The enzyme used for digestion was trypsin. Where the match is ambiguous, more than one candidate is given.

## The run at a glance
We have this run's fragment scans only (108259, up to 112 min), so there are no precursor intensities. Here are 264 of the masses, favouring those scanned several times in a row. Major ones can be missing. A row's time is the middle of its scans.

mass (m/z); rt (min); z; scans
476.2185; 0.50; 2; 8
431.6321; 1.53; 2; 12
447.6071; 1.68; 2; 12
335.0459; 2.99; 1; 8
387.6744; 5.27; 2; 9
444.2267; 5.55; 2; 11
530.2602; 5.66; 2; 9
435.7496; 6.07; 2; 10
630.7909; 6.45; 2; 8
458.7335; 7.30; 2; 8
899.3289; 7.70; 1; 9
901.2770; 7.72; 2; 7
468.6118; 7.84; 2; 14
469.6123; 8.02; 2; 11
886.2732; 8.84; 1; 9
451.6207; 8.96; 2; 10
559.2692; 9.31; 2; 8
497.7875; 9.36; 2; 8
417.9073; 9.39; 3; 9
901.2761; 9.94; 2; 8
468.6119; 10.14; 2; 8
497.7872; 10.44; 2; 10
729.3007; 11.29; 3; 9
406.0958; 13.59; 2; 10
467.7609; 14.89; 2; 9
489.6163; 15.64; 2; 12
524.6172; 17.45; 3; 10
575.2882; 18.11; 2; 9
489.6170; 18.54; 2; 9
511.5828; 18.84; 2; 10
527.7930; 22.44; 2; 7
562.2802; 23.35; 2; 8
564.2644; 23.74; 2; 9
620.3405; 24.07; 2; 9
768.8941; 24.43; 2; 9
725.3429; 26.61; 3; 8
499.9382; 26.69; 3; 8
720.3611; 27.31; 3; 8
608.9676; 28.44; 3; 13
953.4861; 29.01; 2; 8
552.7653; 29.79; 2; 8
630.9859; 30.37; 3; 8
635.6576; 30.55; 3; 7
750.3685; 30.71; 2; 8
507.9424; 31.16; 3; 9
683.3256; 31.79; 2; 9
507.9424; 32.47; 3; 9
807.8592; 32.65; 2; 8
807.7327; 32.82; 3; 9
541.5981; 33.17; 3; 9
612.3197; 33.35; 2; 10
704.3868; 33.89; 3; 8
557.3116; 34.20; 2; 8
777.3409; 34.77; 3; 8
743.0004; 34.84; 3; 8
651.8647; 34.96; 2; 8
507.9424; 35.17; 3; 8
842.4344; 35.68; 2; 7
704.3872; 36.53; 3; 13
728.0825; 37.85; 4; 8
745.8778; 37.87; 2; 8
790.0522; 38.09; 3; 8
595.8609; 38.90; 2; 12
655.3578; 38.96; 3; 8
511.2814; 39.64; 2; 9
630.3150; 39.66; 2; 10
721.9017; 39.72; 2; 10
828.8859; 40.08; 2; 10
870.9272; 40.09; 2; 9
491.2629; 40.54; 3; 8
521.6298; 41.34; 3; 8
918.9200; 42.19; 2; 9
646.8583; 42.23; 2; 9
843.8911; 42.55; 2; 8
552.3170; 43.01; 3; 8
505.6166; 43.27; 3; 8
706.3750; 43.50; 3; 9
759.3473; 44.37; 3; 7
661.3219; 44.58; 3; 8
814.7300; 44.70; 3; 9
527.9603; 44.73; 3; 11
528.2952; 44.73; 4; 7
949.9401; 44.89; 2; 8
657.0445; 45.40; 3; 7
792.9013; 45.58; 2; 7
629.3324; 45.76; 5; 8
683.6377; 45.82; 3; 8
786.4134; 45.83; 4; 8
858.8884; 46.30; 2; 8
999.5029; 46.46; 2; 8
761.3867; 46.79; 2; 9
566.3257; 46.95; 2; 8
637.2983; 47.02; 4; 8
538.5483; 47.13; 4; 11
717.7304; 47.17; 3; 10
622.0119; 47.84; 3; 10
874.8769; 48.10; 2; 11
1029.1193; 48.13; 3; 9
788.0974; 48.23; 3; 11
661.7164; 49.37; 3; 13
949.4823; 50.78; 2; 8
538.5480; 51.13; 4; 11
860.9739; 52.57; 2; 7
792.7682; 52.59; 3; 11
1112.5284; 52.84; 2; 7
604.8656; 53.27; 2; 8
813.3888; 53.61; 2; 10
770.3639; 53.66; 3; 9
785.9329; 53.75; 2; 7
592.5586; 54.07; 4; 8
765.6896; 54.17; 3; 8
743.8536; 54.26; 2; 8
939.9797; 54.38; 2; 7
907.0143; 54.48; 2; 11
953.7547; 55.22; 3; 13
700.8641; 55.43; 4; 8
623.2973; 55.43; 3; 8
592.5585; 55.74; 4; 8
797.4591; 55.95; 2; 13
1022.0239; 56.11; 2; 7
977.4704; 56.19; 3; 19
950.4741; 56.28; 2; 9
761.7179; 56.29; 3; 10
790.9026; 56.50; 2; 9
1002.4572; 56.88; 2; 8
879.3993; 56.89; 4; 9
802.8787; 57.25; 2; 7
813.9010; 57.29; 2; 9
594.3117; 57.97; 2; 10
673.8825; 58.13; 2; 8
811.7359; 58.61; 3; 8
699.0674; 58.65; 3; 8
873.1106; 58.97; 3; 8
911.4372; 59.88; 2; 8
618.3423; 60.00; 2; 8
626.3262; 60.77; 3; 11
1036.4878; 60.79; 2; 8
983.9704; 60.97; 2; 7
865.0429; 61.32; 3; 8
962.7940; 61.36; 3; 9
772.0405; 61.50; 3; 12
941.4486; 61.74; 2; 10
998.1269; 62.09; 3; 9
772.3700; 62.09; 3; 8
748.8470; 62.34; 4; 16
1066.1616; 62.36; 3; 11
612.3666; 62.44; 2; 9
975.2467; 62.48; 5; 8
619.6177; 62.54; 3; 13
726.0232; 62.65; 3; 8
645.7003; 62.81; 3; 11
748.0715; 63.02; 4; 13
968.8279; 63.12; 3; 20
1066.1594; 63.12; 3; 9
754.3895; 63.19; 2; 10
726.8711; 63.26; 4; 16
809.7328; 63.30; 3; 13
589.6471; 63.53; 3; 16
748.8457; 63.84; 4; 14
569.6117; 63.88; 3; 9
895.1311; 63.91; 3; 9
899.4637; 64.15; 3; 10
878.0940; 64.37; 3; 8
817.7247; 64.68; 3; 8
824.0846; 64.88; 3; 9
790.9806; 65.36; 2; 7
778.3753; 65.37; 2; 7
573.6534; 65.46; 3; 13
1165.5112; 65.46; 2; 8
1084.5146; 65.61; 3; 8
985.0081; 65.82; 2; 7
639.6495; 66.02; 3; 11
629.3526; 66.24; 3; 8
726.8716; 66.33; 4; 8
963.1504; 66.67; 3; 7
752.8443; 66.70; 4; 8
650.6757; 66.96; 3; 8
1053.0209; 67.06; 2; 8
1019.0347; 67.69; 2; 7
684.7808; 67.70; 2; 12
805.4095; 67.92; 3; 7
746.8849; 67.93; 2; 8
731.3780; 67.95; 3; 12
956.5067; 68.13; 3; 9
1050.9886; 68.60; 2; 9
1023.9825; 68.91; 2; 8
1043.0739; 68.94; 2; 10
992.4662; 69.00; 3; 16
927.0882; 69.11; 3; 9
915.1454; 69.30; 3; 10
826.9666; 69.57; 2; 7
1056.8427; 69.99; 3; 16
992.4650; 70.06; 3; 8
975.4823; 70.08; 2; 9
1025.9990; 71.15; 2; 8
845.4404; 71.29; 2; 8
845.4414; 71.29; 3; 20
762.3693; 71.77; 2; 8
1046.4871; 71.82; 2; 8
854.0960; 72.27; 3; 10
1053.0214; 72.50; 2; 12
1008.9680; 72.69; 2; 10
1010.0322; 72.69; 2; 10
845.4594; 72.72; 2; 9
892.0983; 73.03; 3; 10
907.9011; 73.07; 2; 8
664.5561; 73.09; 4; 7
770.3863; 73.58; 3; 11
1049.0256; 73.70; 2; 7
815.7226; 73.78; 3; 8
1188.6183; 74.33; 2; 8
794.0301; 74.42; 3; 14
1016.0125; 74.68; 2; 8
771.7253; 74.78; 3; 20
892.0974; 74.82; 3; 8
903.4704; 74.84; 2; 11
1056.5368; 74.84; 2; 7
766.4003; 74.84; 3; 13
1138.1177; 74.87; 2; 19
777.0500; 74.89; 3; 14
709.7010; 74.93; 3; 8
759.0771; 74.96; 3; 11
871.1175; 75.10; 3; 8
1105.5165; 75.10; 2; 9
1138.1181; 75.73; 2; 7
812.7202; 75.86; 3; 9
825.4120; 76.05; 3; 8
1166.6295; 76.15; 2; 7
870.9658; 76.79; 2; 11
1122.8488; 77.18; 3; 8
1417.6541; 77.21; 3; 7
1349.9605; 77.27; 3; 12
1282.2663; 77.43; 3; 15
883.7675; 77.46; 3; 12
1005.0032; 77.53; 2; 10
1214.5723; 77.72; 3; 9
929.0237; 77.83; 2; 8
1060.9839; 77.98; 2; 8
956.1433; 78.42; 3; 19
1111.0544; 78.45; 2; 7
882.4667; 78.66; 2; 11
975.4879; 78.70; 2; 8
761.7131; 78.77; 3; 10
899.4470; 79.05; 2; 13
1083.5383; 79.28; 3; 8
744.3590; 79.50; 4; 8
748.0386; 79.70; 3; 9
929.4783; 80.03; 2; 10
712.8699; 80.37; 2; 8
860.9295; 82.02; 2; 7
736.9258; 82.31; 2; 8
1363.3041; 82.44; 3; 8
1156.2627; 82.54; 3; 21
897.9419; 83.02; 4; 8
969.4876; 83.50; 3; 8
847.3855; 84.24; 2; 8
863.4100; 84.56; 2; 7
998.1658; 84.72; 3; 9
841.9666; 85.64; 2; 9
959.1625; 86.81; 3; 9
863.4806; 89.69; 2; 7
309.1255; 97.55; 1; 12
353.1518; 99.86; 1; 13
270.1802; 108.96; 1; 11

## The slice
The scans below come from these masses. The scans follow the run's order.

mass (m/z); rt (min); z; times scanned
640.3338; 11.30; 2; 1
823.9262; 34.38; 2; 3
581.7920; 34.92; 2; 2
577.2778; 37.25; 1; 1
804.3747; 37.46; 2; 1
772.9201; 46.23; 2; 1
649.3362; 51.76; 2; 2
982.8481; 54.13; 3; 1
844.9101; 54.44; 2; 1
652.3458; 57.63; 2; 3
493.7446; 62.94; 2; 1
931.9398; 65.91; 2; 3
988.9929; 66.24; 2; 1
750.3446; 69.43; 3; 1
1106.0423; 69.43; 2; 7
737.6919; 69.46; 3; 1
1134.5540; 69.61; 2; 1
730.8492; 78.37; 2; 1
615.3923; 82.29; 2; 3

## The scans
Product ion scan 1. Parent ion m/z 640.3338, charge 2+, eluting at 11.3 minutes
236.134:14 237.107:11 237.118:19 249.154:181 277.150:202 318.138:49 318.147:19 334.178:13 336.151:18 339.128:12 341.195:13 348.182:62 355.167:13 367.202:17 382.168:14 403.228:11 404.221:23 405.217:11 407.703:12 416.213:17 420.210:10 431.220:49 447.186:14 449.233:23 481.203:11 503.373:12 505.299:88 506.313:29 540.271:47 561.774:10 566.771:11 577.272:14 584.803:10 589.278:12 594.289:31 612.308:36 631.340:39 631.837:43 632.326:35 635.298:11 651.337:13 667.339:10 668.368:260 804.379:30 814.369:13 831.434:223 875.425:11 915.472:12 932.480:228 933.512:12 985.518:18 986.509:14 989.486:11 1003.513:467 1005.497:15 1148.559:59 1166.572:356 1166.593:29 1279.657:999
Fragment assignments: y4 (505.299), y5 (668.368), y6 (831.434), y6^2 (416.213), y7 (932.480), y8 (1003.513), y9 (1166.593), b2 (277.150), b3 (348.182), b4 (449.233), b5 (612.308), y5-NH3 (651.337), y6-NH3^2 (407.703), y7-NH3 (915.472), y8-H2O (985.518), y8-NH3 (986.509), y9-H2O (1148.559), b4-H2O (431.220), b5-H2O (594.289), a2 (249.154), precursor-H2O^2 (631.340), precursor-NH3^2 (631.837), precursor (1279.657), int. YAT (336.151)
Rank 1: IYATYYTTRK (99%)

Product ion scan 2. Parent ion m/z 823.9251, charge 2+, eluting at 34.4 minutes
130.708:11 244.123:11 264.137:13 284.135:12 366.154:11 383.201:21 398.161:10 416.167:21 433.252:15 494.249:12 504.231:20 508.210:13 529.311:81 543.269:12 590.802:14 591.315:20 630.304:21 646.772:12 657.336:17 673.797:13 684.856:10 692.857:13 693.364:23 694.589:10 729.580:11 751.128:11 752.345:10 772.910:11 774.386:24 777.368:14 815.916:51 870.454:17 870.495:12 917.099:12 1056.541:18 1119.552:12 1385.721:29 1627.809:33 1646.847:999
Fragment assignments: y4 (529.311), y7 (870.495), y9 (1056.541), y11^2 (657.336), y12^2 (692.857), y13^2 (774.386), b5 (591.315), b7 (777.368), precursor (1646.847)
Rank 1: VYAEKDANNIPWVK (90%)

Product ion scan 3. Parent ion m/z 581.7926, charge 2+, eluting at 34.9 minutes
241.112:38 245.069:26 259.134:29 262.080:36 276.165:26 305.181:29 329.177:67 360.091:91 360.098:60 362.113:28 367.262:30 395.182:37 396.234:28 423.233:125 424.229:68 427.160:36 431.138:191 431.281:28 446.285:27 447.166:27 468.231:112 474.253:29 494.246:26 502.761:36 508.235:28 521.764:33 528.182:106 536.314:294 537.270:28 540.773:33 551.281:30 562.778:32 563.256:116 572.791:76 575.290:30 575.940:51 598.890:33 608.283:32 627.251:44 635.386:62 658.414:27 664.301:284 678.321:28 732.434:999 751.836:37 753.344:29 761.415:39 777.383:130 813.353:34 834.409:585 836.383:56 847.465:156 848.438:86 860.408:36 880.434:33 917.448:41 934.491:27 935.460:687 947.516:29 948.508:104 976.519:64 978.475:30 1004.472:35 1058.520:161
Fragment assignments: y2 (276.165), y3 (423.233), y4 (536.314), y5 (635.386), y6 (732.434), y7 (847.465), y7^2 (424.229), y8 (976.519), b4 (431.138), b5 (528.182), b6 (627.251), y2-NH3 (259.134), y9-H2O^2 (537.270), precursor-H2O^2 (572.791), int. DED (360.098)
Rank 1: ADEDPVLFTR (90%)

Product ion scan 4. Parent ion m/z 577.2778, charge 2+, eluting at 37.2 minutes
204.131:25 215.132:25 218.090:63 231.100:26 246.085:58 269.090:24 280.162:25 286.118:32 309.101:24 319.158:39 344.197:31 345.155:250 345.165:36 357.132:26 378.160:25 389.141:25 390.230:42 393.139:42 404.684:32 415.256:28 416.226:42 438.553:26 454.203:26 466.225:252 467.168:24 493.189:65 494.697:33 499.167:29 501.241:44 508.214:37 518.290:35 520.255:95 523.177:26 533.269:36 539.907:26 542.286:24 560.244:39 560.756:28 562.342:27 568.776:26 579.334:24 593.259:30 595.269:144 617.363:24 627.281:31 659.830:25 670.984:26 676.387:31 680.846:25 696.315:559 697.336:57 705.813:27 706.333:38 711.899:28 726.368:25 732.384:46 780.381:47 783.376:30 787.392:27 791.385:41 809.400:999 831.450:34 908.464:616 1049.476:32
Fragment assignments: y2 (204.131), y3 (319.158), y4 (466.225), y5 (595.269), y6 (696.315), y7 (809.400), y8 (908.464), y9^2 (520.255), b3 (345.155), y7-H2O (791.385), int. MVI (344.197), int. TEF (378.160), int. TEFD (493.189)
Rank 1: NMVITEFDGK (99%)

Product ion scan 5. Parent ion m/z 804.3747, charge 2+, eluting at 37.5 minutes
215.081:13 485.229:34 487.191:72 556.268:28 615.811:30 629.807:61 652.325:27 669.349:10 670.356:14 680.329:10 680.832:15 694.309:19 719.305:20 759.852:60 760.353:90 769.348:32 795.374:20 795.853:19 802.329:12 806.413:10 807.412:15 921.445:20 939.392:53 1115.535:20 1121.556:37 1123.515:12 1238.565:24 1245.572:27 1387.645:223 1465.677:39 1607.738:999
Fragment assignments: y4 (487.191), y7 (802.329), y8 (939.392), y10 (1123.515), y11 (1238.565), y13 (1465.677), b5 (485.229), b6 (556.268), b7 (669.349), b8 (806.413), b9 (921.445), b11 (1121.556), b12^2 (629.807), b13 (1387.645), b14^2 (759.852), y14-NH3^2 (760.353), b7-NH3 (652.325), precursor-H2O^2 (795.374), precursor-NH3^2 (795.853), precursor (1607.738)
Rank 1: AANLDAIHDTVHEMA (99%)

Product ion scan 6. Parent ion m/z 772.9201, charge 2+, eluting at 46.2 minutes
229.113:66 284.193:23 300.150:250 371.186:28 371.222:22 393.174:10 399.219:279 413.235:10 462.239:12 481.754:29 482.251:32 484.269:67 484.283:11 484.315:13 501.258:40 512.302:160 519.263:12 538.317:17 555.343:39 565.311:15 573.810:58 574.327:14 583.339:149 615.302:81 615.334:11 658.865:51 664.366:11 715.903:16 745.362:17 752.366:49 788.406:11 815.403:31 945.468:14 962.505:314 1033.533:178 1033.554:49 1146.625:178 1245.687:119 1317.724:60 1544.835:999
Fragment assignments: y5 (501.258), y6 (615.302), y7 (752.366), y9 (962.505), y9^2 (481.754), y10 (1033.533), y11 (1146.625), y11^2 (573.810), y12 (1245.687), y13^2 (658.865), b2 (229.113), b3 (300.150), b4 (399.219), b5 (512.302), b6 (583.339), y9-NH3 (945.468), y11-NH3^2 (565.311), a6 (555.343), precursor (1544.835), int. LAV (284.193), int. PLHN (462.239), int. PLHNG (519.263), y9^2 isotope (482.251)
Rank 1: DLAVLAPLHNGPEAK (99%)

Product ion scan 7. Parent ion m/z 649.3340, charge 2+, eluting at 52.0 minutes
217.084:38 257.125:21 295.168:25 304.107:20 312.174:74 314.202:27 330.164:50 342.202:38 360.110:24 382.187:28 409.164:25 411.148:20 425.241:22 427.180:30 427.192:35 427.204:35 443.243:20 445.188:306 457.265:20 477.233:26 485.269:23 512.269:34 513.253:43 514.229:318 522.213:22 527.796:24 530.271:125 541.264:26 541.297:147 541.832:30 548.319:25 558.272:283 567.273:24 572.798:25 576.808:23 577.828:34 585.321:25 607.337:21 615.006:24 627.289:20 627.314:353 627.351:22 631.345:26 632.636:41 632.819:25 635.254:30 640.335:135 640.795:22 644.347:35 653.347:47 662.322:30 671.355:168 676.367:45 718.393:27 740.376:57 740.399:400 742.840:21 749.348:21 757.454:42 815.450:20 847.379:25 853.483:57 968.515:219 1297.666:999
Fragment assignments: y2 (312.174), y3 (427.204), y4 (514.229), y5 (627.314), y6 (740.399), y7 (853.483), y8 (968.515), y9^2 (541.297), b2 (217.084), b3 (330.164), b4 (445.188), b5 (558.272), b6 (671.355), b4-H2O (427.180), b6-H2O (653.347), precursor-H2O^2 (640.335), precursor (1297.666), int. LDL (342.202), int. TLDL (443.243)
Rank 1: DTLDLLLSDHR (99%)

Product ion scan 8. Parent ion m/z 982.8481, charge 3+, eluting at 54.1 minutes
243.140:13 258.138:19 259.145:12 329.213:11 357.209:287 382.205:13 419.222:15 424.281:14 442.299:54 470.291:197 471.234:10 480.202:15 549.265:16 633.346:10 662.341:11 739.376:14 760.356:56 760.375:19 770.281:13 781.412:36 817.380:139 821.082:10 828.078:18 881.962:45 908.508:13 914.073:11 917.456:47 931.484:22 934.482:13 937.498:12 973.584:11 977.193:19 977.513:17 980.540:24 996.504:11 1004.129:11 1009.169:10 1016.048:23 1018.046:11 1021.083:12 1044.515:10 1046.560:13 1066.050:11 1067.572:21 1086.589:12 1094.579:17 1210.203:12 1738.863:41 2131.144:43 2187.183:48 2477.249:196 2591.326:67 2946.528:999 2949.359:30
Fragment assignments: y5 (549.265), y8 (760.356), y9 (817.380), y18 (1738.863), y25 (2477.249), b3 (258.138), b4 (357.209), b5 (470.291), b19^2 (980.540), b20^2 (1016.048), b22 (2187.183), a4 (329.213), a5 (442.299), precursor (2946.528)
Rank 1: SGIVLPGQAKEKPQQAEVVAVGPGGMVDGK (90%)

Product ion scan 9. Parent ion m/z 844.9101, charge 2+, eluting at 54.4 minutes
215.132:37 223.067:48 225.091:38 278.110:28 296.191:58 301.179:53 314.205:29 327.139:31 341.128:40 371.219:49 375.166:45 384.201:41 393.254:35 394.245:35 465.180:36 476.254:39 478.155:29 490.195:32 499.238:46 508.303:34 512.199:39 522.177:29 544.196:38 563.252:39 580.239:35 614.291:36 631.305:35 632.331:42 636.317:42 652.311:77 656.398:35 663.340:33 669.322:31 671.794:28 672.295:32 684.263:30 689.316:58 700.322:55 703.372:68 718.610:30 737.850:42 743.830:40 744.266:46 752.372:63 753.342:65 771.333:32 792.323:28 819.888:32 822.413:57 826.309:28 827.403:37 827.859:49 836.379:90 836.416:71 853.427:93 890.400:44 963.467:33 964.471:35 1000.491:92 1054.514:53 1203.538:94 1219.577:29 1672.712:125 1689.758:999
Fragment assignments: nothing assigned
Rank 1: unknown

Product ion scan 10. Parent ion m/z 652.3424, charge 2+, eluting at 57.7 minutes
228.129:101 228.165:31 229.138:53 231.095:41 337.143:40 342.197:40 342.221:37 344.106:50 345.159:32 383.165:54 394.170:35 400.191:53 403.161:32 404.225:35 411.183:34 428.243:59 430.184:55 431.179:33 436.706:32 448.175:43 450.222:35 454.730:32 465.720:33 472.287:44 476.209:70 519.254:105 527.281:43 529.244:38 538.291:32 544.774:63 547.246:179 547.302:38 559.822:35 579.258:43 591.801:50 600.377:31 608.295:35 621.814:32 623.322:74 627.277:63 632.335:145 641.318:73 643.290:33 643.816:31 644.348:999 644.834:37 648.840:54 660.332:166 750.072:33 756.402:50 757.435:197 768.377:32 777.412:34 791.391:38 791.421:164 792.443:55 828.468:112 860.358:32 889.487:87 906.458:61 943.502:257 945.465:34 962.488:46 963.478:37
Fragment assignments: y4 (547.302), y5 (644.348), y6 (757.435), y7 (828.468), y8 (943.502), b5 (476.209), b6 (547.246), b7 (660.332), b6-H2O (529.244), a6 (519.254), a7 (632.335), precursor-NH3^2 (643.816)
Rank 1: FGGVDAIPLC(+57.02)VR (90%)

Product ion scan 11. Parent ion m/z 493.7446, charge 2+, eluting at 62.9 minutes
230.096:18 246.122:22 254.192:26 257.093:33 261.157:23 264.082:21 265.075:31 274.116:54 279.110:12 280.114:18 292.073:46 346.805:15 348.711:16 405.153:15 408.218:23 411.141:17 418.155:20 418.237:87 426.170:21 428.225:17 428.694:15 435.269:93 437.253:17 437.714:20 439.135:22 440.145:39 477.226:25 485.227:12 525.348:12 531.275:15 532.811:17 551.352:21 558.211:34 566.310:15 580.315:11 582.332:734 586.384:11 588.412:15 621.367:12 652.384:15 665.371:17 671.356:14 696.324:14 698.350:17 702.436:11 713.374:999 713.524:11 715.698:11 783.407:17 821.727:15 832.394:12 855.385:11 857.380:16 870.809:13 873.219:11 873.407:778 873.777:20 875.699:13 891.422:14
Fragment assignments: y3 (435.269), y4 (582.332), y5 (713.374), y6 (873.407), y3-NH3 (418.237), y6-NH3^2 (428.694), a2 (246.122)
Rank 1: IC(+57.02)MFFLR (90%)

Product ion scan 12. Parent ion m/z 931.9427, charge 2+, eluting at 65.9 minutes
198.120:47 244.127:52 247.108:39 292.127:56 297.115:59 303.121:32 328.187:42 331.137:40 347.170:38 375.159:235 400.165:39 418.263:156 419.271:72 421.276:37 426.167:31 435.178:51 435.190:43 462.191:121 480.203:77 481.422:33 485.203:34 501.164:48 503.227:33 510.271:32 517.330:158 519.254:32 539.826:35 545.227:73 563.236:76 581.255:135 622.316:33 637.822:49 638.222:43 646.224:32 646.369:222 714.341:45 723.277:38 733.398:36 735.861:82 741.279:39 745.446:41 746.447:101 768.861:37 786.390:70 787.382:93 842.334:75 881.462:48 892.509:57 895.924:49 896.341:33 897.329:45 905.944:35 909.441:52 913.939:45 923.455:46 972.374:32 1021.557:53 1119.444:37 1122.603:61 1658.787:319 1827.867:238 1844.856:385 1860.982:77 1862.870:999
Fragment assignments: y4 (418.263), y5 (517.330), y6 (646.369), y7 (745.446), y8 (892.509), y9 (1021.557), y10 (1122.603), y13^2 (735.861), y14^2 (786.390), y15 (1658.787), b3 (292.127), b5 (480.203), b6 (581.255), b7 (741.279), b8 (842.334), b5-H2O (462.191), b6-H2O (563.236), b7-H2O (723.277), precursor (1862.870), int. VEV (328.187)
Rank 1: GFSTSTC(+57.02)TEFVEVLASK (99%)

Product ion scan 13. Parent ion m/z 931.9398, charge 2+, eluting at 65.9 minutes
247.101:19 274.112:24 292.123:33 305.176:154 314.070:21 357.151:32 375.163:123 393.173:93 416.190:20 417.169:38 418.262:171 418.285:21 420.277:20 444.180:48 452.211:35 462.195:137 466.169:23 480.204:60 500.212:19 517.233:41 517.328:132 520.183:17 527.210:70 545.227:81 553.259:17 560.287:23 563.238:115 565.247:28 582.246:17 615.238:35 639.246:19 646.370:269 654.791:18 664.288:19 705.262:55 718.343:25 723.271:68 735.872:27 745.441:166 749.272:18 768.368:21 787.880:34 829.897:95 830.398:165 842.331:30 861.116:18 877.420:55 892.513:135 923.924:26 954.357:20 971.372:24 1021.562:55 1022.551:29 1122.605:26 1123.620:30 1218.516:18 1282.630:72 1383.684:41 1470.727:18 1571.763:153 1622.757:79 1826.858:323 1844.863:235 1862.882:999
The same precursor as scan 12 and at about the same time. Shared peaks include scan 12's y4, y5, y6, y7, y8, y9, y10 and y13^2.
Fragment assignments: y3 (305.176), y4 (418.262), y5 (517.328), y6 (646.370), y7 (745.441), y8 (892.513), y9 (1021.562), y10 (1122.605), y11 (1282.630), y12 (1383.684), y13 (1470.727), y13^2 (735.872), y14 (1571.763), y15^2 (829.897), b4 (393.173), b5 (480.204), b8 (842.331), b9 (971.372), b4-H2O (375.163), b5-H2O (462.195), b6-H2O (563.238), b7-H2O (723.271), a5 (452.211), precursor (1862.882), y15^2 isotope (830.398)
Rank 1: GFSTSTC(+57.02)TEFVEVLASK (99%)

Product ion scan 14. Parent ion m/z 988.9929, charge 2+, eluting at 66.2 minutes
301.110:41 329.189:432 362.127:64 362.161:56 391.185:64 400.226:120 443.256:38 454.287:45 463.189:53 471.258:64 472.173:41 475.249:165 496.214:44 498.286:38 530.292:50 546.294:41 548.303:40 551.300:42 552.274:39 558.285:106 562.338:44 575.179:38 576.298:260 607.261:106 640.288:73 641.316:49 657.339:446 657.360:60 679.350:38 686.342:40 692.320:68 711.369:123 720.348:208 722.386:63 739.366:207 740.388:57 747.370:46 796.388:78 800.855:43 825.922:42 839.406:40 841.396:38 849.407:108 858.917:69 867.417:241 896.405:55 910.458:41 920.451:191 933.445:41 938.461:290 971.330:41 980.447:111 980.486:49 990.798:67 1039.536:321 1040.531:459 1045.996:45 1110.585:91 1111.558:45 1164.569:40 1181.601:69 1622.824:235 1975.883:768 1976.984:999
Fragment assignments: y3 (329.189), y4 (400.226), y5 (471.258), y6 (657.339), y10 (1039.536), y11 (1110.585), y12 (1181.601), y17^2 (858.917), b4 (475.249), b5 (576.298), b6 (739.366), b7 (796.388), b8 (867.417), b9 (938.461), b11 (1164.569), b5-H2O (558.285), b8-H2O (849.407), b9-H2O (920.451), a5 (548.303), a6 (711.369), a9 (910.458), precursor-NH3^2 (980.486), precursor (1976.984)
Rank 1: LFVDTYGAAPEGVWAAPGR (99%)

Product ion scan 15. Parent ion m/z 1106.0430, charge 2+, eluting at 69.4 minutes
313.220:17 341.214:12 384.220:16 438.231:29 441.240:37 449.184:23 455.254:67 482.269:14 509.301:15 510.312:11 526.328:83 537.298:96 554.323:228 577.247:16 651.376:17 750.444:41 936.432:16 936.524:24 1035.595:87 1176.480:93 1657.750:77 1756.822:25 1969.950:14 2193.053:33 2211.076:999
Fragment assignments: y3 (449.184), y4 (577.247), y9 (1176.480), y13 (1657.750), y14 (1756.822), y16 (1969.950), b4 (341.214), b5 (455.254), b6 (554.323), b7 (651.376), b8 (750.444), b9 (936.524), b10 (1035.595), b5-NH3 (438.231), b6-NH3 (537.298), a4 (313.220), a6 (526.328), precursor (2211.076), int. AVNV (384.220), int. VPVW (482.269)
Rank 1: GIAVNVPVWVPDNC(+57.02)IQC(+57.02)NR (99%)

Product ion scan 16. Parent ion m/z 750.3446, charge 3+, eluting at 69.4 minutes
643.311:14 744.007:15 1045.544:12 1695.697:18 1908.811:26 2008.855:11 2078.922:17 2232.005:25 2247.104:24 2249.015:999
Fragment assignments: nothing assigned
Rank 1: no confident match

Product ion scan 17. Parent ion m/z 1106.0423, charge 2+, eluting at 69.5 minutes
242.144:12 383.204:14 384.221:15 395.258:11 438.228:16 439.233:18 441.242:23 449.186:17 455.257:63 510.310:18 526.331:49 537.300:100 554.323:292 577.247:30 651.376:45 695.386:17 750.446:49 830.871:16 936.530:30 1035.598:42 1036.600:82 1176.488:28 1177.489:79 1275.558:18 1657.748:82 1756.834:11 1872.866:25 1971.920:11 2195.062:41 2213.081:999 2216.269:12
The same precursor as scan 15 and at about the same time. The peaks in common include that scan's b8, b9, b10, y3, y4, y9, y13 and y14.
Fragment assignments: y3 (449.186), y4 (577.247), y9 (1176.488), y10 (1275.558), y13 (1657.748), y14 (1756.834), b3 (242.144), b5 (455.257), b6 (554.323), b7 (651.376), b8 (750.446), b9 (936.530), b10 (1035.598), b5-NH3 (438.228), b6-NH3 (537.300), a6 (526.331), int. PVW (383.204), int. AVNV (384.221)
Rank 1: GIAVNVPVWVPDNC(+57.02)IQC(+57.02)NR (90%)

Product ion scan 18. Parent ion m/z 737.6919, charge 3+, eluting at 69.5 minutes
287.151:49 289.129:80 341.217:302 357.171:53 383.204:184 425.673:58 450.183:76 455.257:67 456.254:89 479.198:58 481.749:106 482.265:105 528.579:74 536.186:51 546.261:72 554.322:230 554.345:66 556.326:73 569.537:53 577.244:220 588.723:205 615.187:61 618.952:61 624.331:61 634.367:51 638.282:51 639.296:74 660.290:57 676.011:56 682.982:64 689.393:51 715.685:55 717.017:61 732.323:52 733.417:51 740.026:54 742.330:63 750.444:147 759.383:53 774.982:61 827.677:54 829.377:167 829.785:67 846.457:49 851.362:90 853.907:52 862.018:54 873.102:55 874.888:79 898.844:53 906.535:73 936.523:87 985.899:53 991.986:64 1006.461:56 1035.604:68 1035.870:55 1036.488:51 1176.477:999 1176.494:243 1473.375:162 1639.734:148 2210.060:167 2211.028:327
The same neutral mass as scan 17, at another charge and at about the same time. The peaks in common include scan 17's b5, b6, b8, b9, b10, y4 and y9.
Fragment assignments: y4 (577.244), y4^2 (289.129), y9 (1176.494), y10^2 (638.282), y13^2 (829.377), b4 (341.217), b5 (455.257), b6 (554.322), b8 (750.444), b9 (936.523), b10 (1035.604), y13-H2O (1639.734), b7-NH3 (634.367), b8-NH3 (733.417), int. PVW (383.204)
Rank 1: GIAVNVPVWVPDNC(+57.02)IQC(+57.02)NR (90%)

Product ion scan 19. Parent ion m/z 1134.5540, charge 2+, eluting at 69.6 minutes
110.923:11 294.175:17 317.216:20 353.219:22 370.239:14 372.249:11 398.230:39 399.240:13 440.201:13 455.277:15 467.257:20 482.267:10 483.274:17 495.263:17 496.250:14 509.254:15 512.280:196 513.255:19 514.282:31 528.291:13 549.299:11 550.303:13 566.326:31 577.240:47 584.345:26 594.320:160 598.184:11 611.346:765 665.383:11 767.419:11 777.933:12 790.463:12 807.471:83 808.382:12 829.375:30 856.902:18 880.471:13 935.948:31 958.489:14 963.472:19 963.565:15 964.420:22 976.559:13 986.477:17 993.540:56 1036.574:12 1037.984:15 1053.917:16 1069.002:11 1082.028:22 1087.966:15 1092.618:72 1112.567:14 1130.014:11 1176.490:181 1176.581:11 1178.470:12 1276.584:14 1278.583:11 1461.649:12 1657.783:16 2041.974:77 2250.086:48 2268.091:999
Fragment assignments: y4 (577.240), y7 (964.420), y9 (1176.490), y11 (1461.649), y13 (1657.783), y13^2 (829.375), y15^2 (935.948), b5 (512.280), b6 (611.346), b8 (807.471), b9 (993.540), b10 (1092.618), y18-NH3^2 (1069.002), b5-NH3 (495.263), b6-NH3 (594.320), precursor (2268.091)
Rank 1: (+57.02)-GIAVNVPVWVPDNC(+57.02)IQC(+57.02)NR (35%)

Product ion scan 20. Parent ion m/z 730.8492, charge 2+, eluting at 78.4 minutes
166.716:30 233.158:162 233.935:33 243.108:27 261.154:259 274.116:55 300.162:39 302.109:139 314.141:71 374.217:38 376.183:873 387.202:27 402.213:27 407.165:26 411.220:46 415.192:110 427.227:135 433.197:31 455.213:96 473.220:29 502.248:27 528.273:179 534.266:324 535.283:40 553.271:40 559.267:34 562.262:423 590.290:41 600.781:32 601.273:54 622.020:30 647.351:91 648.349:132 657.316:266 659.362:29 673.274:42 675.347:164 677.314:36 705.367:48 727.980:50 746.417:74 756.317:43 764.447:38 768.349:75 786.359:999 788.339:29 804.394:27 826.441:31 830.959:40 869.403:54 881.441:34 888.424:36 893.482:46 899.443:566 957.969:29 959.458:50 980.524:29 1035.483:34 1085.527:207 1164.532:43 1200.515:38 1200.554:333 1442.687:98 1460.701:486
Fragment assignments: y2 (243.108), y3 (314.141), y4 (427.227), y5 (528.273), y6 (657.316), y7 (786.359), y8 (899.443), y9 (1085.527), y10 (1200.554), y10^2 (600.781), b3 (376.183), b4 (562.262), b5 (675.347), b6 (804.394), y7-H2O (768.349), y8-H2O (881.441), y9-H2O^2 (534.266), a5 (647.351), precursor (1460.701), int. DW-CO (274.116), int. DW (302.109), int. IEET (473.220)
Rank 1: FIDWIEETIASH (99%)

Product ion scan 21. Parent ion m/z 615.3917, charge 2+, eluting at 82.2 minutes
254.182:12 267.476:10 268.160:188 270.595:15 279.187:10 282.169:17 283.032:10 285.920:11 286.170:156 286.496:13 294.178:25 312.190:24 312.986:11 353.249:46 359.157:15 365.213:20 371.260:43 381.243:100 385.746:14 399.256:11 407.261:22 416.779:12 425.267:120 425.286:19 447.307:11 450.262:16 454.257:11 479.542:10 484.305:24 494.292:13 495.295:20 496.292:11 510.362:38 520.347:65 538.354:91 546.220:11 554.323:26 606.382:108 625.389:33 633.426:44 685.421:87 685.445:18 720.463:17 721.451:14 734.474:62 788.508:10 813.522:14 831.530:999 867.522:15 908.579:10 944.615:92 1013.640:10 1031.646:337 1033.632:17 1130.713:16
Fragment assignments: y2 (294.178), y3 (407.261), y4 (520.347), y5 (633.426), y6 (734.474), y7 (831.530), y8 (944.615), y9 (1031.646), y10 (1130.713), b3 (286.170), b4 (399.256), y7-H2O (813.522), y9-H2O (1013.640), b3-H2O (268.160), b4-H2O (381.243), a4 (371.260), precursor-H2O^2 (606.382), int. IPT (312.190), int. PTLIL (538.354), int. PTLILF (685.421)
Rank 1: VVSIPTLILFK (99%)

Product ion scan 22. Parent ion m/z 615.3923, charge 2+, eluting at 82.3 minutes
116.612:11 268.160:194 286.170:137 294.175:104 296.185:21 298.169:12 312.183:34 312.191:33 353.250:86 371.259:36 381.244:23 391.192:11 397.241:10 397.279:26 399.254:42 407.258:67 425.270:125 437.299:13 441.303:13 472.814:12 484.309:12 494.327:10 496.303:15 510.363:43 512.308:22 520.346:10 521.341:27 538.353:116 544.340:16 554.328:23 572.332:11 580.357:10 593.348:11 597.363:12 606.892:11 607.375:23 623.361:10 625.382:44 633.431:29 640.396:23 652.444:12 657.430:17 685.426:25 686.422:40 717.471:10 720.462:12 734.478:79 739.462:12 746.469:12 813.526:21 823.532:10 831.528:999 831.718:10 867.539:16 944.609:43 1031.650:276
The same precursor as scan 21 and at about the same time. The peaks in common include that scan's b4, y3, y4, y5, y6, y7, y8 and y9.
Fragment assignments: y3 (407.258), y4 (520.346), y5 (633.431), y6 (734.478), y7 (831.528), y8 (944.609), y8^2 (472.814), y9 (1031.650), b4 (399.254), b6 (597.363), b8 (823.532), y7-H2O (813.526), b4-H2O (381.244), precursor-NH3^2 (606.892), int. IPT (312.191), int. VSIP (397.241), int. TLIL (441.303), int. PTLILF (685.426)
Rank 1: VVSIPTLILFK (99%)

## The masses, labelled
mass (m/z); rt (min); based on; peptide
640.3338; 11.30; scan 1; IYATYYTTRK
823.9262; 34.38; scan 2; VYAEKDANNIPWVK
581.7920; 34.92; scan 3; ADEDPVLFTR
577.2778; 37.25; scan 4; NMVITEFDGK
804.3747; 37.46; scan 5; AANLDAIHDTVHEMA
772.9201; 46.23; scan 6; DLAVLAPLHNGPEAK
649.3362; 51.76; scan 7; DTLDLLLSDHR
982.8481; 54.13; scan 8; SGIVLPGQAKEKPQQAEVVAVGPGGMVDGK
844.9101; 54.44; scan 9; unknown
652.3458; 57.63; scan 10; FGGVDAIPLC(+57.02)VR
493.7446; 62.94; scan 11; IC(+57.02)MFFLR
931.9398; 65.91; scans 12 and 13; GFSTSTC(+57.02)TEFVEVLASK
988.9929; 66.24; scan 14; LFVDTYGAAPEGVWAAPGR
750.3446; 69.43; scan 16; unknown
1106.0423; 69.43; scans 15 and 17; GIAVNVPVWVPDNC(+57.02)IQC(+57.02)NR
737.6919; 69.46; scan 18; GIAVNVPVWVPDNC(+57.02)IQC(+57.02)NR
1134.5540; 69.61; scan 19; (+57.02)-GIAVNVPVWVPDNC(+57.02)IQC(+57.02)NR (only a guess)
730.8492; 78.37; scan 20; FIDWIEETIASH
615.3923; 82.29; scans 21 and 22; VVSIPTLILFK